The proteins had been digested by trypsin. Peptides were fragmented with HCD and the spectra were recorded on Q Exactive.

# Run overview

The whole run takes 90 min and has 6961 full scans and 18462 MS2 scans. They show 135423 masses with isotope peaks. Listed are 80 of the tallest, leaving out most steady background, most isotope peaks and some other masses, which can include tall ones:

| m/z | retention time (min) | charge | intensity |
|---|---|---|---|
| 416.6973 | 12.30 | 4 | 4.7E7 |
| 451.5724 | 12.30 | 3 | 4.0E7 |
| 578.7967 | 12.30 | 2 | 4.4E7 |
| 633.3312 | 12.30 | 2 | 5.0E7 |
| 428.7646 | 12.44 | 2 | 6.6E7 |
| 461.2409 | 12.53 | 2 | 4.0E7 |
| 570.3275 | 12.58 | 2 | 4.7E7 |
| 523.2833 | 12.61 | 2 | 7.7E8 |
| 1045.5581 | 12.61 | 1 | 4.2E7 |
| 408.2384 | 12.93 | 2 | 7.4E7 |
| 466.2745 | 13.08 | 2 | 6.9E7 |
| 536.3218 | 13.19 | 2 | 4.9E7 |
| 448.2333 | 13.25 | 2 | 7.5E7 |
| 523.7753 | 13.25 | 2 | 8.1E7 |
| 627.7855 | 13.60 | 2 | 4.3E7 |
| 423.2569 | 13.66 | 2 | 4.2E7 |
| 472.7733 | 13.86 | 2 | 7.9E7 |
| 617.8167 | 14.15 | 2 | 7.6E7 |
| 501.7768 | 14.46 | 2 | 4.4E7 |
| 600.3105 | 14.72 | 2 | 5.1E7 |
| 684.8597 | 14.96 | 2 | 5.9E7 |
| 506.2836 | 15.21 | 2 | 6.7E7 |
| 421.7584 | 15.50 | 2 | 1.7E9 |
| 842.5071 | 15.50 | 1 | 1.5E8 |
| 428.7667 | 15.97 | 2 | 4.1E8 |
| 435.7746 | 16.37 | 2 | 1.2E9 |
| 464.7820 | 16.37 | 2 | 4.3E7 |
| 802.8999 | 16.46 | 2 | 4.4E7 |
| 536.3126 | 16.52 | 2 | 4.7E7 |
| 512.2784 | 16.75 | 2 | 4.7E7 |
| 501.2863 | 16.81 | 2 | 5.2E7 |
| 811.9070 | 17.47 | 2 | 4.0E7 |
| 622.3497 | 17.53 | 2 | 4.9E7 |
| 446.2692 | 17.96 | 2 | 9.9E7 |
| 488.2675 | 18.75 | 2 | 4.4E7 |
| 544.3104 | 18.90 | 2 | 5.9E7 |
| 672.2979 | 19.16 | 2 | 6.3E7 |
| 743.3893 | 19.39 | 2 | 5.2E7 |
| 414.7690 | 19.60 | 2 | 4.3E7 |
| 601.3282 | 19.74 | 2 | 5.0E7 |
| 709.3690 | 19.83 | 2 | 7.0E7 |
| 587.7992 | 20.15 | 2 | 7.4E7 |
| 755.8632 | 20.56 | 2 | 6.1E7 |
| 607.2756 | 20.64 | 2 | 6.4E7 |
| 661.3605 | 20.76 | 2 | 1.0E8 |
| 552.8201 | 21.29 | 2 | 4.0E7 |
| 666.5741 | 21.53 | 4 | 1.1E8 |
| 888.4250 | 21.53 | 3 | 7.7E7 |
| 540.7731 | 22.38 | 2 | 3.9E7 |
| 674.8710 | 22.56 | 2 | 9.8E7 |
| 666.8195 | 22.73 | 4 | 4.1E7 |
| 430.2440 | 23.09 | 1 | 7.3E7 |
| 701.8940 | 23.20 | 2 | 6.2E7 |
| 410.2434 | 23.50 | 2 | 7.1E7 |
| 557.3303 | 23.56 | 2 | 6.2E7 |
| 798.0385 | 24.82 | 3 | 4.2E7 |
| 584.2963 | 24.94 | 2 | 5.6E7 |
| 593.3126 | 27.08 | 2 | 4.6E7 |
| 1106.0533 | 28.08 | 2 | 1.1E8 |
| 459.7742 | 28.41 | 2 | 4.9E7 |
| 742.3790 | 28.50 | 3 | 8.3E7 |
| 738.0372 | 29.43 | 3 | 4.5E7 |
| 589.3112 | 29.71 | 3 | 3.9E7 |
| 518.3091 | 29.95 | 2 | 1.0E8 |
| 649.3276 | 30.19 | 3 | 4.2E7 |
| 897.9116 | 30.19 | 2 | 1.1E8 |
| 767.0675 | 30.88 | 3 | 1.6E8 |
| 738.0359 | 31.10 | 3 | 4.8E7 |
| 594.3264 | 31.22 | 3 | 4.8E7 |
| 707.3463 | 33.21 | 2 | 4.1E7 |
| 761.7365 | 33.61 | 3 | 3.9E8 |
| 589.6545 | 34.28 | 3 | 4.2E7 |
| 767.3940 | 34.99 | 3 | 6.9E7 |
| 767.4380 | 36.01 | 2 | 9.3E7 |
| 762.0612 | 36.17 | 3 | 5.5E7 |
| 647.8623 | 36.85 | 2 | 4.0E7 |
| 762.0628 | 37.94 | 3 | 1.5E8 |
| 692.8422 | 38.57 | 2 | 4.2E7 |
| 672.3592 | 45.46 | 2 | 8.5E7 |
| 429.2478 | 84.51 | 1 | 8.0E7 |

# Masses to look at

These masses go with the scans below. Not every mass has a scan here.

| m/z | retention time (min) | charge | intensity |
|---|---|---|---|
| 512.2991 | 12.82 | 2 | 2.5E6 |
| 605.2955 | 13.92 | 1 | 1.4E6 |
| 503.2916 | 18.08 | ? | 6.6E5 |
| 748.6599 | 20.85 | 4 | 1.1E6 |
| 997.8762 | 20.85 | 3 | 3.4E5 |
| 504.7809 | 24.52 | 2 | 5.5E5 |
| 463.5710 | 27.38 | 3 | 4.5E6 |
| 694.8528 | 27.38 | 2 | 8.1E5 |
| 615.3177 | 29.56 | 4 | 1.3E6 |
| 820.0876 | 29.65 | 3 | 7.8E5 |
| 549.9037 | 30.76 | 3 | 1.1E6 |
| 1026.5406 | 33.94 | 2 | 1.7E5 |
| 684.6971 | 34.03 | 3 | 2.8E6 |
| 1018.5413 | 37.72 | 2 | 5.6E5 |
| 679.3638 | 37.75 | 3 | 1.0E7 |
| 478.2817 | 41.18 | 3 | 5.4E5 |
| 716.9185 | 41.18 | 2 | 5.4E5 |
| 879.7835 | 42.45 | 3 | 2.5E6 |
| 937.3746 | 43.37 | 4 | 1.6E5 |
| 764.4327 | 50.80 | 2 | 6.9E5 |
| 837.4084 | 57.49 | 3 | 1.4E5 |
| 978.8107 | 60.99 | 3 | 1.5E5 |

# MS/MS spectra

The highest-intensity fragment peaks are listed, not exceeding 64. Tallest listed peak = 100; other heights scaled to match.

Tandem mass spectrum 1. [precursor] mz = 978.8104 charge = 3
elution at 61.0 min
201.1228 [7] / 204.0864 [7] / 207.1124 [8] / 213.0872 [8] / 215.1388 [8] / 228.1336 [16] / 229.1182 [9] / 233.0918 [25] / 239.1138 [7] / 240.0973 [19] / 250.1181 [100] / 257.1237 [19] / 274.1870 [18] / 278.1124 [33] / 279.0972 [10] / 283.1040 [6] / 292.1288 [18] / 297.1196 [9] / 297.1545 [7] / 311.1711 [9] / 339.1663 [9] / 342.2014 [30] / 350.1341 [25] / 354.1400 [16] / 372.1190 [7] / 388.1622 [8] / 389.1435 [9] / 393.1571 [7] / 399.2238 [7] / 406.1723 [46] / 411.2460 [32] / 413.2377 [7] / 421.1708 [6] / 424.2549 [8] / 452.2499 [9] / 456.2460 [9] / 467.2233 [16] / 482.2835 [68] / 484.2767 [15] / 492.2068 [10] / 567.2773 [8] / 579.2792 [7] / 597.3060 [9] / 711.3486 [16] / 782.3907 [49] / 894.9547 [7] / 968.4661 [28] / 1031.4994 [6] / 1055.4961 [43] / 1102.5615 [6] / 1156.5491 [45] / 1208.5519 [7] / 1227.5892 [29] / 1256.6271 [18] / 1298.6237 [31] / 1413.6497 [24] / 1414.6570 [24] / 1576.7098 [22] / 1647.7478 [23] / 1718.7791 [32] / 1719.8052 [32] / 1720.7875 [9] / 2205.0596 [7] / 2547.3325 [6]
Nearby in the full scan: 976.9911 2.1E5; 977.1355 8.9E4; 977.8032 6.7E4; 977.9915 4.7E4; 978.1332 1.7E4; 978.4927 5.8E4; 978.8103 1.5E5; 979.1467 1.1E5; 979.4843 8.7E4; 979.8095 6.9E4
What it could be: unassigned

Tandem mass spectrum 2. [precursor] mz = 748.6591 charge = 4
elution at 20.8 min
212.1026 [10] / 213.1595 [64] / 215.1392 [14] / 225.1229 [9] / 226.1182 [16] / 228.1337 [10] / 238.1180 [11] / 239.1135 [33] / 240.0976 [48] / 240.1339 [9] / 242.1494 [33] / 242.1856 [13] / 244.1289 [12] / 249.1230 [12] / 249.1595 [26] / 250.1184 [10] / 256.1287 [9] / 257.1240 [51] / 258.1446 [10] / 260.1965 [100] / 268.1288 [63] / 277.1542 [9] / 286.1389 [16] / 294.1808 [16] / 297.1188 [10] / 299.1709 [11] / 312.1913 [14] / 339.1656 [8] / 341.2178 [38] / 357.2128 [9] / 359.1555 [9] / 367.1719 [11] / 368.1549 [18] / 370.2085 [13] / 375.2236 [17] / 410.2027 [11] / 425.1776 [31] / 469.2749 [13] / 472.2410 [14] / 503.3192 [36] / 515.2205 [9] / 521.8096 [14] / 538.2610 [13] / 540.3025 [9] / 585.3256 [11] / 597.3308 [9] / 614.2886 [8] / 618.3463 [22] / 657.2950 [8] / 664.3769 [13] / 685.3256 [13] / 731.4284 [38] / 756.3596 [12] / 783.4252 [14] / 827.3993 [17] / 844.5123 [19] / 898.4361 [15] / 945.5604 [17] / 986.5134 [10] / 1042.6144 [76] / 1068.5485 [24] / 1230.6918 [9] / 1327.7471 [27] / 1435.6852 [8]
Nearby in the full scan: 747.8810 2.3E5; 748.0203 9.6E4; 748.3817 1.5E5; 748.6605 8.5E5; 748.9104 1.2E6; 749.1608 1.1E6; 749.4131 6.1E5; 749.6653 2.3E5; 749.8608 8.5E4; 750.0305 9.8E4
What it could be:
1. VLQQQGLAVNREDAAAPSTPTIIDKDLK 0.99
Peaks accounted for:
mz,ion
260.1965,y2 +LK
375.2236,y3 +D
503.3192,y4 +K
618.3463,y5 +D
731.4284,y6 +I
844.5123,y7 +I
945.5604,y8 +T
1042.6144,y9 +P
521.8096,y9++
1230.6918,y11 +ST
1327.7471,y12 +P
664.3769,y12++
213.1595,b2 +VL
341.2178,b3 +Q
469.2749,b4 +Q
597.3308,b5 +Q
242.1856,y2-H2O
357.2128,y3-H2O
215.1392,internal TI
238.1180,internal APS-H2O
240.1339,internal AAP
242.1494,internal LQ
244.1289,internal DK
256.1287,internal APS
257.1240,internal QQ
268.1288,internal PST-H2O
286.1389,internal PST
294.1808,internal PTI-H2O
299.1709,internal QGL
312.1913,internal PTI
359.1555,internal DKD
370.2085,internal LQQ
472.2410,internal IDKD
515.2205,internal NRED
540.3025,internal PTIID

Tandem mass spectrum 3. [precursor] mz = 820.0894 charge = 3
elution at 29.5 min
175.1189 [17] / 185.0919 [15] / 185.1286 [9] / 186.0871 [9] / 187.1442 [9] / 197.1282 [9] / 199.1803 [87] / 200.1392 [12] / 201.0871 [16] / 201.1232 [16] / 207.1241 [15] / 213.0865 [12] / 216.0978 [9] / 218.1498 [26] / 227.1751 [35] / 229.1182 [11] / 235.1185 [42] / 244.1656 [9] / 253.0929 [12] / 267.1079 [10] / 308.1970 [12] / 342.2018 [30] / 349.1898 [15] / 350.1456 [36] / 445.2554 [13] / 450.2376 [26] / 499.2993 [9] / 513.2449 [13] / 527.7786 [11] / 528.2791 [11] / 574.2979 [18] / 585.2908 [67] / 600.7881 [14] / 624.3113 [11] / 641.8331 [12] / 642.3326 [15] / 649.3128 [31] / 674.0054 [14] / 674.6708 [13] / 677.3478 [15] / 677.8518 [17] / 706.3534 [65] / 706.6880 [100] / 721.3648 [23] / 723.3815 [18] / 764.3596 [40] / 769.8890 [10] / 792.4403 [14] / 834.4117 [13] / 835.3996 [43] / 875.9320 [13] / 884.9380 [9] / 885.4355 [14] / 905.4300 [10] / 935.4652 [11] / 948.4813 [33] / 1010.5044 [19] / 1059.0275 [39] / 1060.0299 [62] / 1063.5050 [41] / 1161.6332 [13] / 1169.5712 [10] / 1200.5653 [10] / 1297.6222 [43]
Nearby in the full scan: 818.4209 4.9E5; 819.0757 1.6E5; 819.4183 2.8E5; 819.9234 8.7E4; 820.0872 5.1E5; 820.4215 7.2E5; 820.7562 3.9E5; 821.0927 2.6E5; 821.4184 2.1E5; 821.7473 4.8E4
What it could be:
1. LLDPPLHEFVPHDLAGQETMAK 0.99
Peaks accounted for:
mz,ion
218.1498,y2 +AK
349.1898,y3 +M
450.2376,y4 +T
764.3596,y7 +GQE
835.3996,y8 +A
948.4813,y9 +L
1063.5050,y10 +D
1200.5653,y11 +H
600.7881,y11++
1297.6222,y12 +P
649.3128,y12++
905.4300,y16++
1010.5044,y18++ +PL
1059.0275,y19++ +P
706.3534,y19+++
227.1751,b2 +LL
342.2018,b3 +D
1161.6332,b10
200.1392,y2-H2O
201.1232,y2-NH3
199.1803,a2
308.1970,internal PPL
350.1456,internal PHD
445.2554,internal PPLH
513.2449,internal HEFV
574.2979,internal PPLHE
624.3113,internal PLHEF
721.3648,internal PPLHEF
723.3815,internal PLHEFV
706.6880,y19+++ M+1

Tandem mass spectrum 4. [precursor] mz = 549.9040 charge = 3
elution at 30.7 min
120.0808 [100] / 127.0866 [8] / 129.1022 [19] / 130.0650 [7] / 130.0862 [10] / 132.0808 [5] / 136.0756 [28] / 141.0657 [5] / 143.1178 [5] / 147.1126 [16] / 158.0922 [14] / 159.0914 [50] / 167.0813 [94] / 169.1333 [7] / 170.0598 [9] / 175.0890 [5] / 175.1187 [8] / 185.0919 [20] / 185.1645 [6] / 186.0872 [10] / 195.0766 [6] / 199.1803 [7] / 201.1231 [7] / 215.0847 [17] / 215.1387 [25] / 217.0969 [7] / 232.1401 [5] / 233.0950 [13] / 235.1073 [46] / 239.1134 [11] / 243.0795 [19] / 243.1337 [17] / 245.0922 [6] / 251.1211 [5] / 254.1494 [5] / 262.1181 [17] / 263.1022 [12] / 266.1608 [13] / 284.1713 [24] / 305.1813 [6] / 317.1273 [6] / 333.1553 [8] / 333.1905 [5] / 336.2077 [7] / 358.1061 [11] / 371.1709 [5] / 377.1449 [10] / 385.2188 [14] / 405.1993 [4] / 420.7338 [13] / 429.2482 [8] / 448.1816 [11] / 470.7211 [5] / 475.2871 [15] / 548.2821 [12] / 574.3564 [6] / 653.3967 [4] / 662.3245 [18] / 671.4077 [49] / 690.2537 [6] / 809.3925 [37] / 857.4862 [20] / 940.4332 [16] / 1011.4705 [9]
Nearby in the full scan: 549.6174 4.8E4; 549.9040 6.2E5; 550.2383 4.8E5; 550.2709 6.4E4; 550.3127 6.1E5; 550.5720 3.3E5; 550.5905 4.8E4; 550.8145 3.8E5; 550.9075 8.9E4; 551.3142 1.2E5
What it could be:
1. EMDFNAMFNYTHK 0.99
Peaks accounted for:
mz,ion
147.1126,y1 +K
284.1713,y2 +H
385.2188,y3 +T
548.2821,y4 +Y
662.3245,y5 +N
809.3925,y6 +F
405.1993,y6++
940.4332,y7 +M
470.7211,y7++
1011.4705,y8 +A
129.1022,y1-H2O
130.0862,y1-NH3
266.1608,y2-H2O
243.0795,b2-H2O
358.1061,b3-H2O
690.2537,b6-H2O
233.0950,a2
317.1273,internal NAM
333.1553,internal FNA
377.1449,internal DFN
448.1816,internal DFNA
120.0808,imm. F
136.0756,imm. Y
Probably mixed in: LEWPVGIGTK/2 at m/z 550.31, with b2 243.1337, y3 305.1813, y5 475.2871, y6 574.3564, y7 671.4077, y8 857.4862

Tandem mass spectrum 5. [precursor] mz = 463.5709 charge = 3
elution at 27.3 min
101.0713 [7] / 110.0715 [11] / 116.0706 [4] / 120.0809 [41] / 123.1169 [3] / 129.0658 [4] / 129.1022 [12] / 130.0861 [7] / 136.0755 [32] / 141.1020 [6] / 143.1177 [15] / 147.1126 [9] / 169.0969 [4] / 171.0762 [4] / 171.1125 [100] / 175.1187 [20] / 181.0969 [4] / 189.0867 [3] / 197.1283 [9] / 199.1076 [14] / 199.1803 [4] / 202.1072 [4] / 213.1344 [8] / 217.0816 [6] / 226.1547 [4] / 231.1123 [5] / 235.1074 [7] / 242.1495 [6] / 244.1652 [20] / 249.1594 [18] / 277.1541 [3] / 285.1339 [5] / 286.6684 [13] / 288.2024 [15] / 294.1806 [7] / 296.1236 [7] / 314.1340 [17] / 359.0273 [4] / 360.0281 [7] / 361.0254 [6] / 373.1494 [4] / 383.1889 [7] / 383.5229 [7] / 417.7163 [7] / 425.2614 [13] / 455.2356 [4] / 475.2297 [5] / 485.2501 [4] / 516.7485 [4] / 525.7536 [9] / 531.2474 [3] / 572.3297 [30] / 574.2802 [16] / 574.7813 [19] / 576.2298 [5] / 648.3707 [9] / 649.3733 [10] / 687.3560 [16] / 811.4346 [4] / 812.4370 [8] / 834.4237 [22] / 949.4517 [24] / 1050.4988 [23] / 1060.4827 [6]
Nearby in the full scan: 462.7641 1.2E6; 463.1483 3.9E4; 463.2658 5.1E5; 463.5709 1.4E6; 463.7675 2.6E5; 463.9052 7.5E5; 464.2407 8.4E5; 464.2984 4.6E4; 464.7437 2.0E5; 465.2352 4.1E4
What it could be:
1. LGAPTDFDFHIR 0.99
Peaks accounted for:
mz,ion
175.1187,y1 +R
288.2024,y2 +I
425.2614,y3 +H
213.1344,y3++
572.3297,y4 +F
286.6684,y4++
687.3560,y5 +D
834.4237,y6 +F
417.7163,y6++
949.4517,y7 +D
475.2297,y7++
1050.4988,y8 +T
525.7536,y8++
574.2802,y9++ +P
383.1889,y9+++
171.1125,b2 +LG
242.1495,b3 +A
516.7485,y8-H2O++
143.1177,a2
101.0713,internal GA-CO
129.0658,internal GA
141.1020,internal AP-CO
169.0969,internal AP
181.0969,internal PT-H2O
189.0867,internal TD-CO
199.1076,internal PT
217.0816,internal TD
285.1339,internal FH
296.1236,internal PTD-H2O
314.1340,internal PTD
576.2298,internal PTDFD
110.0715,imm. H
120.0809,imm. F
383.5229,y9+++ M+1
574.7813,y9++ M+1

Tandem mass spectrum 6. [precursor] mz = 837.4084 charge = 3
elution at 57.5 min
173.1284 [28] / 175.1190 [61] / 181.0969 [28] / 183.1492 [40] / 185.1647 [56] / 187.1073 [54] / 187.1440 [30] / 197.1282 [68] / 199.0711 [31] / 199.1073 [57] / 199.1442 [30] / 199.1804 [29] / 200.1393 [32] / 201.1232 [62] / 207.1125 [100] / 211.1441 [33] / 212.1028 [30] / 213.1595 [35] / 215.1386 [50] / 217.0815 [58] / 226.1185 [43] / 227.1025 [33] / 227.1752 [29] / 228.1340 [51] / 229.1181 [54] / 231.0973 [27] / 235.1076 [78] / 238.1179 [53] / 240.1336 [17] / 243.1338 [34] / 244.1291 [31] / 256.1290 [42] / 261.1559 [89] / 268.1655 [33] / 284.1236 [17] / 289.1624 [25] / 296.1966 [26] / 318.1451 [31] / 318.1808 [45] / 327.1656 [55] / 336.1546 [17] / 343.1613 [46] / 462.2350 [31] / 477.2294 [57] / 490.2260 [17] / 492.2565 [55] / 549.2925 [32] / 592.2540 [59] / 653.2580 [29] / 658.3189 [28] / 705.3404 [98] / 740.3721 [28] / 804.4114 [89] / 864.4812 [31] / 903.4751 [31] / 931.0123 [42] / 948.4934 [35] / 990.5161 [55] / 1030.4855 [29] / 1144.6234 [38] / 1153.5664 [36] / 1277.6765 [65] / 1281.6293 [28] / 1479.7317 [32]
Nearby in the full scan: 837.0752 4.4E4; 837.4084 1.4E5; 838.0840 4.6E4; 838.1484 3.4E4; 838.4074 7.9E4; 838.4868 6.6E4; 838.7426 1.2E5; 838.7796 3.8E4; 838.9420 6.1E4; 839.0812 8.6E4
What it could be:
1. SFTDYGFLVPTGAYSVVLDTDNK picked at isotope +1 0.99
Peaks accounted for:
mz,ion
261.1559,y2 +NK
477.2294,y4 +TD
592.2540,y5 +D
705.3404,y6 +L
804.4114,y7 +V
903.4751,y8 +V
990.5161,y9 +S
1153.5664,y10 +Y
1281.6293,y12 +GA
1479.7317,y14 +PT
740.3721,y14++
948.4934,y18++
235.1076,b2 +SF
336.1546,b3 +T
1030.4855,b9
244.1291,y2-NH3
318.1451,b3-H2O
653.2580,b6-H2O
207.1125,a2
238.1179,internal PTG-H2O
256.1290,internal PTG
318.1808,internal GFL
327.1656,internal PTGA
490.2260,internal PTGAY

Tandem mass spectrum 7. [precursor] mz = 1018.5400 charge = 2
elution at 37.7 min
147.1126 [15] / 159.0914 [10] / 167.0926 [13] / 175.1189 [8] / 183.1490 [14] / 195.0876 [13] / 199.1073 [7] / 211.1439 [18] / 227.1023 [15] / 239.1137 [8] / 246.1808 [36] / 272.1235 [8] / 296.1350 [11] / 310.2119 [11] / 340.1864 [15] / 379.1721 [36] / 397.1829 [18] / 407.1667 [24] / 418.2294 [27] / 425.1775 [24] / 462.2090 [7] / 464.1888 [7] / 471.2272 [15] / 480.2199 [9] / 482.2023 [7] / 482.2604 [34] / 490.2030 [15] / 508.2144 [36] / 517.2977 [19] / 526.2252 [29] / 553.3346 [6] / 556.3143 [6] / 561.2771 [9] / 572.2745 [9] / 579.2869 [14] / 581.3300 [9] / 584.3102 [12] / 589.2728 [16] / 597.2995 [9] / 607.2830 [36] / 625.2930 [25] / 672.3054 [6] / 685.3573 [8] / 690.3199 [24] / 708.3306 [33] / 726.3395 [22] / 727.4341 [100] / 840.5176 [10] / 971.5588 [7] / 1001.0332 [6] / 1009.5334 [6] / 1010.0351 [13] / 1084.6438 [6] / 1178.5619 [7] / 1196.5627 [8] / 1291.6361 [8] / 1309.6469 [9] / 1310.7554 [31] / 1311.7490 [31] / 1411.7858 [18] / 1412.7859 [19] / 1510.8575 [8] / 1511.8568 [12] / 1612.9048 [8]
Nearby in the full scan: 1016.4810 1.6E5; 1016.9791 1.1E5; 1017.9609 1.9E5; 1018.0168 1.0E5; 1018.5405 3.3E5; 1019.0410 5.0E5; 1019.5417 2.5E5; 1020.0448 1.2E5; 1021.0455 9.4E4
What it could be:
1. ETGHTVTPEIMIPLVGDVK 0.99
Peaks accounted for:
mz,ion
147.1126,y1 +K
246.1808,y2 +V
418.2294,y4 +GD
517.2977,y5 +V
727.4341,y7 +PL
840.5176,y8 +I
971.5588,y9 +M
1084.6438,y10 +I
1411.7858,y13 +TPE
1510.8575,y14 +V
425.1775,b4
526.2252,b5 +T
625.2930,b6 +V
726.3395,b7 +T
1196.5627,b11
1309.6469,b12 +I
407.1667,b4-H2O
508.2144,b5-H2O
607.2830,b6-H2O
708.3306,b7-H2O
1291.6361,b12-H2O
397.1829,a4
597.2995,a6
1009.5334,prec-H2O++
1010.0351,prec-NH3++
167.0926,internal GH-CO
183.1490,internal IP-CO
195.0876,internal GH
199.1073,internal TP
211.1439,internal IP
227.1023,internal PE
239.1137,internal HT
272.1235,internal VGD
296.1350,internal TGH
310.2119,internal PLV
340.1864,internal PEI
471.2272,internal PEIM
482.2604,internal PLVGD
581.3300,internal PLVGDV
584.3102,internal PEIMI
1412.7859,y13 M+1
1511.8568,y14 M+1

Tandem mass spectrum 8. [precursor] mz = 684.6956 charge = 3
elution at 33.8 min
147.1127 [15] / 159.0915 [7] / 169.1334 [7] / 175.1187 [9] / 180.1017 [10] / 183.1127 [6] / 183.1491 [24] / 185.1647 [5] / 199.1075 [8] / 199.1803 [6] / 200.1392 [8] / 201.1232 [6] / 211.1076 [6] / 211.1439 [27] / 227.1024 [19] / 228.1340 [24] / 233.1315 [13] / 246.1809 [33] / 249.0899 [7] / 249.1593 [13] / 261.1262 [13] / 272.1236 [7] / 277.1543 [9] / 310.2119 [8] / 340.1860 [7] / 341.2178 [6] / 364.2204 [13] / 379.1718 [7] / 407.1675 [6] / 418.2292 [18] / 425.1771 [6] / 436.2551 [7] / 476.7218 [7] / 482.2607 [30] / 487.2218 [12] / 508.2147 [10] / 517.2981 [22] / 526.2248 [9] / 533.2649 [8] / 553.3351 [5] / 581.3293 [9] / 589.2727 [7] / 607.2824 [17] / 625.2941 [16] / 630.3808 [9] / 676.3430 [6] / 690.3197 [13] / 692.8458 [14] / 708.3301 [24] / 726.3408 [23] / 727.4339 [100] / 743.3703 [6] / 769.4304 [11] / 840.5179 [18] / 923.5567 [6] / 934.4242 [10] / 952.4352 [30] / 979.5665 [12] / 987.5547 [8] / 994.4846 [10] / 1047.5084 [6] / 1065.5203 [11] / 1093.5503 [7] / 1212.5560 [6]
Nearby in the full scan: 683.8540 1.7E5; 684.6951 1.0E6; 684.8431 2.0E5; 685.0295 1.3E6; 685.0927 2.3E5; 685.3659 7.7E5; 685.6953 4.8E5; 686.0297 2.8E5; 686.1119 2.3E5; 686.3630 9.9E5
Compared with scan 7, this peptide measures about 16.00 Da heavier. Recurring here: that scan's b6, b7, y1, y2, y4, y5, y7 and y8. Moved by the same mass: that scan's b11 to 1212.5560, y9 to 987.5547.
What it could be:
1. ETGHTVTPEIM(+15.99)IPLVGDVK 0.99
Peaks accounted for:
mz,ion
147.1127,y1 +K
246.1809,y2 +V
418.2292,y4 +GD
517.2981,y5 +V
630.3808,y6 +L
727.4339,y7 +P
364.2204,y7++
840.5179,y8 +I
987.5547,y9 +M(+15.99)
425.1771,b4
526.2248,b5 +T
625.2941,b6 +V
726.3408,b7 +T
952.4352,b9 +PE
476.7218,b9++
1065.5203,b10 +I
533.2649,b10++
1212.5560,b11 +M(+15.99)
923.5567,y9-CH4SO
407.1675,b4-H2O
508.2147,b5-H2O
607.2824,b6-H2O
708.3301,b7-H2O
934.4242,b9-H2O
1047.5084,b10-H2O
183.1127,internal TV-H2O
183.1491,internal IP-CO
199.1075,internal TP
201.1232,internal TV
211.1439,internal IP
227.1024,internal PE
233.1315,internal IM(+15.99)-CO
261.1262,internal IM(+15.99)
272.1236,internal VGD
310.2119,internal PLV
340.1860,internal PEI
482.2607,internal PLVGD
487.2218,internal PEIM(+15.99)
581.3293,internal PLVGDV

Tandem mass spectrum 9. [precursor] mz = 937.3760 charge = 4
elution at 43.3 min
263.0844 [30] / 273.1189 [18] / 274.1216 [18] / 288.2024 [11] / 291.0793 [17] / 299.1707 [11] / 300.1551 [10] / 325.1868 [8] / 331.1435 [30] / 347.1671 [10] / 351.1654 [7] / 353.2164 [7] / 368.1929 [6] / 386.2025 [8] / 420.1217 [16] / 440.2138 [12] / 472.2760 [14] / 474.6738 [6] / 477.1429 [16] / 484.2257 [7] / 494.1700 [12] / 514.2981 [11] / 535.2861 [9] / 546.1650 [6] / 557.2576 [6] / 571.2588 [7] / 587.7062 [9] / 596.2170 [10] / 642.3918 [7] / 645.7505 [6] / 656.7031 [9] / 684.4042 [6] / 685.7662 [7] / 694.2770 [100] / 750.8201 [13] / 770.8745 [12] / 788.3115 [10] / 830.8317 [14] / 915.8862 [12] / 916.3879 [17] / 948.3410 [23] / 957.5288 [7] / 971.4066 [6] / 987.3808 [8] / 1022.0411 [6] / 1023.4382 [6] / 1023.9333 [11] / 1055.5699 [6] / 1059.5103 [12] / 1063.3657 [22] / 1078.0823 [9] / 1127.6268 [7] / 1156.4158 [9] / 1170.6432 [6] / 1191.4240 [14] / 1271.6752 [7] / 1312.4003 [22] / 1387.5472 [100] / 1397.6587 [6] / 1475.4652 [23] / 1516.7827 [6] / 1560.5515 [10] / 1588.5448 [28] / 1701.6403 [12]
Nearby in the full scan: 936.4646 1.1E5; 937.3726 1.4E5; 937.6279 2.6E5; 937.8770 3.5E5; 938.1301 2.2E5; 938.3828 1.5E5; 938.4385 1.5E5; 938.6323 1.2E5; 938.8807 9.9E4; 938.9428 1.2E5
What it could be:
1. C(+39.99)FEGC(+57.02)EC(+57.02)DDRYLLSQGIC(+57.02)IPVQDC(+57.02)GC(+57.02)SHDGR 0.75
Peaks accounted for:
mz,ion
347.1671,y3 +DGR
484.2257,y4 +H
571.2588,y5 +S
788.3115,y7 +GC(+57.02)
948.3410,y8 +C(+57.02)
474.6738,y8++
1063.3657,y9 +D
1191.4240,y10 +Q
596.2170,y10++
645.7505,y11++ +V
1387.5472,y12 +P
694.2770,y12++
750.8201,y13++ +I
830.8317,y14++ +C(+57.02)
915.8862,y16++ +GI
1023.4382,y18++ +SQ
291.0793,b2 +C(+39.99)F
420.1217,b3 +E
477.1429,b4 +G
1312.4003,b10
656.7031,b10++
1475.4652,b11 +Y
1588.5448,b12 +L
1701.6403,b13 +L
987.3808,b16++ +SQG
587.7062,y10-NH3++
685.7662,y12-NH3++
971.4066,y17-NH3++
263.0844,a2
1560.5515,a12
273.1189,internal SQG
274.1216,internal IC(+57.02)
299.1707,internal QGI
325.1868,internal PVQ
331.1435,internal GIC(+57.02)
386.2025,internal LSQG
440.2138,internal PVQD
494.1700,internal FEGC(+57.02)
916.3879,y16++ M+1
1023.9333,y18++ M+1

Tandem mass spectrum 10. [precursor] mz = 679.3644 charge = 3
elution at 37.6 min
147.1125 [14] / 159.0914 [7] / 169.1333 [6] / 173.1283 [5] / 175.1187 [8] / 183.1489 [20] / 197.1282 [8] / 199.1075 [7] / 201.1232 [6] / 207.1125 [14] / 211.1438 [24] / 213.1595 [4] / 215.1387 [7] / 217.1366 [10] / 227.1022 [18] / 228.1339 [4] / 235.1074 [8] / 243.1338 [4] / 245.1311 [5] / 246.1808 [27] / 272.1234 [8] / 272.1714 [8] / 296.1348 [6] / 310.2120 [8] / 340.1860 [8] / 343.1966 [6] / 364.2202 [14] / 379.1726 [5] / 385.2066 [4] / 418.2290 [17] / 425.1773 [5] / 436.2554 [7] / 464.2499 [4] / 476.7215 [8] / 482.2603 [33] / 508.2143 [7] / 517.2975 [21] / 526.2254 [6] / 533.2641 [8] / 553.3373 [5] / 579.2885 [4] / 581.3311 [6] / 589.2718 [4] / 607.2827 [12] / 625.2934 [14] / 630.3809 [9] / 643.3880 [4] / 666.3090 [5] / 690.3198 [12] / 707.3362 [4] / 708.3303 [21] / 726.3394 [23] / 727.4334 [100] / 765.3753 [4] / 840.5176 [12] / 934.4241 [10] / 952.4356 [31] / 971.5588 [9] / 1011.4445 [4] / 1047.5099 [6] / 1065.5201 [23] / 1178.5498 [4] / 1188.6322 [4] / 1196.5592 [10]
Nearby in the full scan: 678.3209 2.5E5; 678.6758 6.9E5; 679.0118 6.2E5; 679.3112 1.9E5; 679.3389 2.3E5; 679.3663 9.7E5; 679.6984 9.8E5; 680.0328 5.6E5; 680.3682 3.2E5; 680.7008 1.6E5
The same neutral mass as scan 7, in a different charge state and at about the same time. The peaks in common include that scan's b11, y1, y2, y4, y5, y7, y8 and y9.
What it could be:
1. ETGHTVTPEIMIPLVGDVK 0.99
Peaks accounted for:
mz,ion
147.1125,y1 +K
246.1808,y2 +V
418.2290,y4 +GD
517.2975,y5 +V
630.3809,y6 +L
727.4334,y7 +P
364.2202,y7++
840.5176,y8 +I
971.5588,y9 +M
425.1773,b4
526.2254,b5 +T
625.2934,b6 +V
726.3394,b7 +T
952.4356,b9 +PE
476.7215,b9++
1065.5201,b10 +I
533.2641,b10++
1196.5592,b11 +M
343.1966,y3-H2O
508.2143,b5-H2O
607.2827,b6-H2O
708.3303,b7-H2O
934.4241,b9-H2O
1047.5099,b10-H2O
1178.5498,b11-H2O
173.1283,internal TV-CO
183.1489,internal IP-CO
199.1075,internal TP
201.1232,internal TV
211.1438,internal IP
213.1595,internal LV
215.1387,internal EI-CO
217.1366,internal IM-CO
227.1022,internal PE
243.1338,internal EI
245.1311,internal IM
272.1234,internal VGD
296.1348,internal TGH
310.2120,internal PLV
340.1860,internal PEI
385.2066,internal LVGD
482.2603,internal PLVGD
581.3311,internal PLVGDV

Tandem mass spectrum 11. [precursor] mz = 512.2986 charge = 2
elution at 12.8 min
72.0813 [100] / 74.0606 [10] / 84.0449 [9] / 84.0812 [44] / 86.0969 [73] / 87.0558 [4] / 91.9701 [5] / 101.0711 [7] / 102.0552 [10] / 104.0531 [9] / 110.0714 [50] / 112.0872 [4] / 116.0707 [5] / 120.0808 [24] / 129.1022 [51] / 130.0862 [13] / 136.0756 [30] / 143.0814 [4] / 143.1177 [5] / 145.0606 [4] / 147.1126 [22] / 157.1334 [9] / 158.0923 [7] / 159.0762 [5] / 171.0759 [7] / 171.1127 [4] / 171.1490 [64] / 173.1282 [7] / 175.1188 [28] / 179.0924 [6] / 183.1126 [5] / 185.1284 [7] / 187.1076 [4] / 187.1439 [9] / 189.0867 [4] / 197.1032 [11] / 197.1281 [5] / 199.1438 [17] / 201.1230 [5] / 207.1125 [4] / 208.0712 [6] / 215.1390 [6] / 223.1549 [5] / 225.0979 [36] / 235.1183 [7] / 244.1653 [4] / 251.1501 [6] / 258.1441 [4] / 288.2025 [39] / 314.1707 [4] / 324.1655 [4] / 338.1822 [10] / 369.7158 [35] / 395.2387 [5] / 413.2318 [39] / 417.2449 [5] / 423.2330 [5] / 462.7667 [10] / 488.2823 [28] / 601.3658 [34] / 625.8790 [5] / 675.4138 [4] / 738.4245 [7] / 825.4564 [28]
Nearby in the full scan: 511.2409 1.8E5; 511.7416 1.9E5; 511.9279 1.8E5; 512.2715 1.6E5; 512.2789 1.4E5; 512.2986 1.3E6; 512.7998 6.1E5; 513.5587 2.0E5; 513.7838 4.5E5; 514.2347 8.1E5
What it could be:
1. VVSHLAEIR 0.90
Peaks accounted for:
mz,ion
175.1188,y1 +R
288.2025,y2 +I
417.2449,y3 +E
488.2823,y4 +A
601.3658,y5 +L
738.4245,y6 +H
369.7158,y6++
825.4564,y7 +S
413.2318,y7++
462.7667,y8++ +V
199.1438,b2 +VV
423.2330,b4 +SH
158.0923,y1-NH3
171.1490,a2
395.2387,a4
157.1334,internal LA-CO
185.1284,internal LA
187.1076,internal VS
197.1032,internal SH-CO
223.1549,internal HL-CO
225.0979,internal SH
251.1501,internal HL
314.1707,internal LAE
324.1655,internal VSH
338.1822,internal SHL
72.0813,imm. V
84.0449,imm. E-H2O
86.0969,imm. L/I
102.0552,imm. E
110.0714,imm. H
112.0872,imm. R-NH3

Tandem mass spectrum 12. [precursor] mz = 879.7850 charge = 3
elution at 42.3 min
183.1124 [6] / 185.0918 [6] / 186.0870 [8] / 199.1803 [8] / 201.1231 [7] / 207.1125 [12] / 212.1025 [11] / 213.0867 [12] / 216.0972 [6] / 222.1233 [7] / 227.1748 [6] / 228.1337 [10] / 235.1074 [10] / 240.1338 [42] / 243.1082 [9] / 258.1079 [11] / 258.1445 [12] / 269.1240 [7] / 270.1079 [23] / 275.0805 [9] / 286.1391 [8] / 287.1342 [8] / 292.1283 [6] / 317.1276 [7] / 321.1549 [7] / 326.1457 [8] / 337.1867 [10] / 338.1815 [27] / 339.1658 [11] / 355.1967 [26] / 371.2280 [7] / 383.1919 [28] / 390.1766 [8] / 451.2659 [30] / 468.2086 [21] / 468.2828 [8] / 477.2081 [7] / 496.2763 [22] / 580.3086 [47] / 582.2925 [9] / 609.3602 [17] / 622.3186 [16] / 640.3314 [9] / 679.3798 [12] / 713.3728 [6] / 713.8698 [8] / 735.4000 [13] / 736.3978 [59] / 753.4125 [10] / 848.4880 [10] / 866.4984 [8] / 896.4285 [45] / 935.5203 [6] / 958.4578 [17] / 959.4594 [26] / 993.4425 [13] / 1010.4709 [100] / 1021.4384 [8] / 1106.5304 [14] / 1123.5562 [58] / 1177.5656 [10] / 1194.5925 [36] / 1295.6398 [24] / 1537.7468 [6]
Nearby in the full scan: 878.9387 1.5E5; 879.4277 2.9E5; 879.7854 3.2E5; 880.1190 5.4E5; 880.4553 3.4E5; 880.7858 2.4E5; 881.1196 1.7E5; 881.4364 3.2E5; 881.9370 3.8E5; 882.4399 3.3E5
What it could be:
1. EKPDGILLSFGGQTALNC(+57.02)GVELYR 0.99
Peaks accounted for:
mz,ion
338.1815,y2 +YR
451.2659,y3 +L
580.3086,y4 +E
679.3798,y5 +V
736.3978,y6 +G
896.4285,y7 +C(+57.02)
1010.4709,y8 +N
1123.5562,y9 +L
1194.5925,y10 +A
1295.6398,y11 +T
1537.7468,y14 +GGQ
258.1445,b2 +EK
355.1967,b3 +P
640.3314,b6 +DGI
753.4125,b7 +L
866.4984,b8 +L
321.1549,y2-NH3
993.4425,y8-NH3
1106.5304,y9-NH3
1177.5656,y10-NH3
240.1338,b2-H2O
337.1867,b3-H2O
622.3186,b6-H2O
735.4000,b7-H2O
848.4880,b8-H2O
935.5203,b9-H2O
713.3728,b14-H2O++
713.8698,b14-NH3++
183.1124,internal LS-H2O
185.0918,internal PD-CO
186.0870,internal GQ
199.1803,internal IL-CO
201.1231,internal LS
207.1125,internal SF-CO
213.0867,internal PD
227.1748,internal IL
228.1337,internal LN
235.1074,internal SF
243.1082,internal GGQ
269.1240,internal GQT-H2O
270.1079,internal PDG
275.0805,internal NC(+57.02)
286.1391,internal DGI
287.1342,internal GQT
292.1283,internal SFG
317.1276,internal C(+57.02)GV
383.1919,internal PDGI
390.1766,internal FGGQ
496.2763,internal PDGIL
609.3602,internal PDGILL

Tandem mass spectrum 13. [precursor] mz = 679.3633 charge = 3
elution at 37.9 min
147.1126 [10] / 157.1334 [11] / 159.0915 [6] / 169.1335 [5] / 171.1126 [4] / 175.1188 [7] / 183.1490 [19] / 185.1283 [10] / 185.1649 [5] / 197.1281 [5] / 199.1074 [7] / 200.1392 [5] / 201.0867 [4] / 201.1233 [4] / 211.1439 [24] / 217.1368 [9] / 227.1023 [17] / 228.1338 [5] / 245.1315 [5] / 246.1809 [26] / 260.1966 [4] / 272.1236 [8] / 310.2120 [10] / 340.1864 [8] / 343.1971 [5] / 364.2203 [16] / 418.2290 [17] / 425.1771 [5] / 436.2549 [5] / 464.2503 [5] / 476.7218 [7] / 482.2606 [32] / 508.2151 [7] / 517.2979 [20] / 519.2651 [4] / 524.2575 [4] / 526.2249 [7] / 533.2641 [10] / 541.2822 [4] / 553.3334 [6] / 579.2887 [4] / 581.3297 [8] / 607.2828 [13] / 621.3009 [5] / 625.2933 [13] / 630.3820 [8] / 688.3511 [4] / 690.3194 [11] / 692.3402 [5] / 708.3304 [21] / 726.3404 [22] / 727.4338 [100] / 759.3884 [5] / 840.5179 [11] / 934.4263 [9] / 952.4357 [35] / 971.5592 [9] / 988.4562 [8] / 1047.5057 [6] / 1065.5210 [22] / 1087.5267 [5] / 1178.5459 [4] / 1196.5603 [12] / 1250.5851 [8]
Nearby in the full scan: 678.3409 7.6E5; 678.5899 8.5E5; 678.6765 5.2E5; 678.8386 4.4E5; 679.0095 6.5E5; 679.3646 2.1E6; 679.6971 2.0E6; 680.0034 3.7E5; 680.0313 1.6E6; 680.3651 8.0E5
The same neutral mass as scan 7, at another charge and at about the same time. The peaks in common include scan 7's b11, y1, y2, y4, y5, y7, y8 and y9.
What it could be:
1. ETGHTVTPEIMIPLVGDVK 0.99
Peaks accounted for:
mz,ion
147.1126,y1 +K
246.1809,y2 +V
418.2290,y4 +GD
517.2979,y5 +V
630.3820,y6 +L
727.4338,y7 +P
364.2203,y7++
840.5179,y8 +I
971.5592,y9 +M
425.1771,b4
526.2249,b5 +T
625.2933,b6 +V
726.3404,b7 +T
952.4357,b9 +PE
476.7218,b9++
1065.5210,b10 +I
533.2641,b10++
1196.5603,b11 +M
343.1971,y3-H2O
508.2151,b5-H2O
607.2828,b6-H2O
708.3304,b7-H2O
934.4263,b9-H2O
1047.5057,b10-H2O
524.2575,b10-H2O++
1178.5459,b11-H2O
171.1126,internal TP-CO
183.1490,internal IP-CO
199.1074,internal TP
201.1233,internal TV
211.1439,internal IP
217.1368,internal IM-CO
227.1023,internal PE
245.1315,internal IM
272.1236,internal VGD
310.2120,internal PLV
340.1864,internal PEI
482.2606,internal PLVGD
581.3297,internal PLVGDV

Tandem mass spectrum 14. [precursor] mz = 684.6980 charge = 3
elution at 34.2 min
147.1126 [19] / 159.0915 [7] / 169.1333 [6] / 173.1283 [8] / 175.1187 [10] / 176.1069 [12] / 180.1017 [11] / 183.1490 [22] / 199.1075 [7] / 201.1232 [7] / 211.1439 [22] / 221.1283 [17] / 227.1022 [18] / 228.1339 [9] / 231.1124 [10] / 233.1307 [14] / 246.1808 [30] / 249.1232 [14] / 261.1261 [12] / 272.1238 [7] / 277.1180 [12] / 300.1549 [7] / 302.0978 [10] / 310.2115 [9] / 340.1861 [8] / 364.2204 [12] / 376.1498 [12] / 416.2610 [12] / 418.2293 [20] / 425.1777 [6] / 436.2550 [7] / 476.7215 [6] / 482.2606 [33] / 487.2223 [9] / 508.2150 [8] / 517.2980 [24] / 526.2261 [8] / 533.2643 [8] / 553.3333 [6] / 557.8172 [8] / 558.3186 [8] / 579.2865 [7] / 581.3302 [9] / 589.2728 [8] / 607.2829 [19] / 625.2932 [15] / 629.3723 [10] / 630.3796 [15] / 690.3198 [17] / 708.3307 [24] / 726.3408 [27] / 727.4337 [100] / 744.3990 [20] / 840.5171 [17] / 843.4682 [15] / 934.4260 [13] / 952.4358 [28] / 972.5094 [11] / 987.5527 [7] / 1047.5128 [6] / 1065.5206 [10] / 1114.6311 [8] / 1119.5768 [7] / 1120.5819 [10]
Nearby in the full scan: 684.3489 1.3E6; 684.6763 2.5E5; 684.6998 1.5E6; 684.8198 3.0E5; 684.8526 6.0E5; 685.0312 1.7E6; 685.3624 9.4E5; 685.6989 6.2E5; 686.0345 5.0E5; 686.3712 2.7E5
Same precursor as scan 8 and at about the same time. The peaks in common include that scan's y2, y4, y5, y6, y7, y7++, y8 and y9.
What it could be:
1. ETGHTVTPEIM(+15.99)IPLVGDVK 0.99
Peaks accounted for:
mz,ion
147.1126,y1 +K
246.1808,y2 +V
418.2293,y4 +GD
517.2980,y5 +V
630.3796,y6 +L
727.4337,y7 +P
364.2204,y7++
840.5171,y8 +I
987.5527,y9 +M(+15.99)
425.1777,b4
526.2261,b5 +T
625.2932,b6 +V
726.3408,b7 +T
952.4358,b9 +PE
476.7215,b9++
1065.5206,b10 +I
533.2643,b10++
508.2150,b5-H2O
607.2829,b6-H2O
708.3307,b7-H2O
934.4260,b9-H2O
1047.5128,b10-H2O
173.1283,internal TV-CO
183.1490,internal IP-CO
199.1075,internal TP
201.1232,internal TV
211.1439,internal IP
227.1022,internal PE
233.1307,internal IM(+15.99)-CO
261.1261,internal IM(+15.99)
272.1238,internal VGD
310.2115,internal PLV
340.1861,internal PEI
482.2606,internal PLVGD
487.2223,internal PEIM(+15.99)
581.3302,internal PLVGDV

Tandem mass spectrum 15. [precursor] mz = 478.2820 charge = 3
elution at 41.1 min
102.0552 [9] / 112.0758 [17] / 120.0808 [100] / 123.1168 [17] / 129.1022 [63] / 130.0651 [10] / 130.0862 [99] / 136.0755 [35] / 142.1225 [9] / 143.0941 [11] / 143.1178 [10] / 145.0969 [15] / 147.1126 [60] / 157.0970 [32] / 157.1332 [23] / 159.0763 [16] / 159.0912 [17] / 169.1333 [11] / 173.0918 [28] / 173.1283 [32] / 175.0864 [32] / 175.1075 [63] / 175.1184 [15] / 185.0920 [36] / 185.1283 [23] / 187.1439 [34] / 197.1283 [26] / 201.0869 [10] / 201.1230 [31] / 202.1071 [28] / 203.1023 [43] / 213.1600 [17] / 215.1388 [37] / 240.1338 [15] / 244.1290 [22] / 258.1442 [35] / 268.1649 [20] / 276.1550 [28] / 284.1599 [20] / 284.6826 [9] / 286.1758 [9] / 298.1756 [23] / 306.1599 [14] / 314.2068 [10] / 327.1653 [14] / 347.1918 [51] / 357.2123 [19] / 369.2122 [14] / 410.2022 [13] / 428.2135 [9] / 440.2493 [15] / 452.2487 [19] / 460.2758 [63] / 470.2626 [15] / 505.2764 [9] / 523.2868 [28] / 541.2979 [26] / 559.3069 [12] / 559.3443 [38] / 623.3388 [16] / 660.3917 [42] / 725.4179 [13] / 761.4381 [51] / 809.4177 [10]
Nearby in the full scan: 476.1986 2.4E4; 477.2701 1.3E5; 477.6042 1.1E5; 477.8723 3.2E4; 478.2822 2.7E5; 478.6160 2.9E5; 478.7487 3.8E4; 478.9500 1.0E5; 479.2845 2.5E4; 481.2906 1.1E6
What it could be:
1. TTLTAAITTVLAEK 0.99
Peaks accounted for:
mz,ion
147.1126,y1 +K
276.1550,y2 +E
347.1918,y3 +A
460.2758,y4 +L
559.3443,y5 +V
660.3917,y6 +T
761.4381,y7 +T
203.1023,b2 +TT
559.3069,b6
129.1022,y1-H2O
130.0862,y1-NH3
258.1442,y2-H2O
185.0920,b2-H2O
298.1756,b3-H2O
470.2626,b5-H2O
541.2979,b6-H2O
175.1075,a2
145.0969,internal TA-CO
157.1332,internal AI-CO
173.0918,internal TA
173.1283,internal TV-CO
185.1283,internal AI
187.1439,internal TL-CO
197.1283,internal TL-H2O
201.0869,internal AE
201.1230,internal TV
213.1600,internal VL
215.1388,internal TL
244.1290,internal TAA
268.1649,internal LTA-H2O
286.1758,internal LTA
314.2068,internal TVL
357.2123,internal LTAA
102.0552,imm. E

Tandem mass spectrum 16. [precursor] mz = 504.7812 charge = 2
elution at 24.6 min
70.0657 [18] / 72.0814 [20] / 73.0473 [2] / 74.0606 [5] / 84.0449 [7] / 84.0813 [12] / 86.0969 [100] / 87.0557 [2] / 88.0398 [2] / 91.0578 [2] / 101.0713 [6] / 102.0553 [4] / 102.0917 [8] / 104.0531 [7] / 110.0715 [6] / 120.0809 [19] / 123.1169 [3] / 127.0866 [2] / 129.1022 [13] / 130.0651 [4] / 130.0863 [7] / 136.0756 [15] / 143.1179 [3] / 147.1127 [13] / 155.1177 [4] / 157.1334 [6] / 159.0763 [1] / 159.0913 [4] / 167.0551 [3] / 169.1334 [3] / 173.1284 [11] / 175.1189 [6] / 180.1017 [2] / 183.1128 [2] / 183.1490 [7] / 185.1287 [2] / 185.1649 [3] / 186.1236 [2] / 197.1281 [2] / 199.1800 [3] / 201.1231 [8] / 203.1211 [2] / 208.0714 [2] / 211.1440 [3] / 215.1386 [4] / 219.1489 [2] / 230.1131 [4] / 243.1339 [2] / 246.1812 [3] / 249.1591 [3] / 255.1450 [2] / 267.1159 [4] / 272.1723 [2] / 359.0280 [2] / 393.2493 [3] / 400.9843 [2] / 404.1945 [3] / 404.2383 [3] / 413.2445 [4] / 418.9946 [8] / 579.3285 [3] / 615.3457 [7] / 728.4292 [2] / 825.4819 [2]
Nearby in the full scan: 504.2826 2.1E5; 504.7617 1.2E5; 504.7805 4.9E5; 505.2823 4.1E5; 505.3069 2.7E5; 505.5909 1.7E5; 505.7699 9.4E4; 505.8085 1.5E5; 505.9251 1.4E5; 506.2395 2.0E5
What it could be: none found

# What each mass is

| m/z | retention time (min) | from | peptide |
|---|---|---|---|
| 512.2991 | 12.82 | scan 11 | VVSHLAEIR |
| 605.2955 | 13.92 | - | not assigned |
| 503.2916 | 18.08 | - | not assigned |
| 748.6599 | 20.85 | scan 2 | VLQQQGLAVNREDAAAPSTPTIIDKDLK |
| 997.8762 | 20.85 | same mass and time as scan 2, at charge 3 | VLQQQGLAVNREDAAAPSTPTIIDKDLK |
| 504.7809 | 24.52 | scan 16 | not assigned |
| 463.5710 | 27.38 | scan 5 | LGAPTDFDFHIR |
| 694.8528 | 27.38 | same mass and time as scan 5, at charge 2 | LGAPTDFDFHIR |
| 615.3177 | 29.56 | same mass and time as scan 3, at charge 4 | LLDPPLHEFVPHDLAGQETMAK |
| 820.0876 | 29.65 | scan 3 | LLDPPLHEFVPHDLAGQETMAK |
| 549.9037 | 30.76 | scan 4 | EMDFNAMFNYTHK |
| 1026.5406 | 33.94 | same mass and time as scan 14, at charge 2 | ETGHTVTPEIM(+15.99)IPLVGDVK |
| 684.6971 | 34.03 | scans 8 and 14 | ETGHTVTPEIM(+15.99)IPLVGDVK |
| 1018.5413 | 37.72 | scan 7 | ETGHTVTPEIMIPLVGDVK |
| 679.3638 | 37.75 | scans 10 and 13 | ETGHTVTPEIMIPLVGDVK |
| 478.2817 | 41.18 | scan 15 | TTLTAAITTVLAEK |
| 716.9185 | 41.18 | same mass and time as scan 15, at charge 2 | TTLTAAITTVLAEK |
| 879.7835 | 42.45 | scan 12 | EKPDGILLSFGGQTALNC(+57.02)GVELYR |
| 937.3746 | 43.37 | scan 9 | C(+39.99)FEGC(+57.02)EC(+57.02)DDRYLLSQGIC(+57.02)IPVQDC(+57.02)GC(+57.02)SHDGR (uncertain) |
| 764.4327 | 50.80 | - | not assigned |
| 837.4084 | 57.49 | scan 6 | SFTDYGFLVPTGAYSVVLDTDNK picked at isotope +1 |
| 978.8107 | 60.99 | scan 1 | not assigned |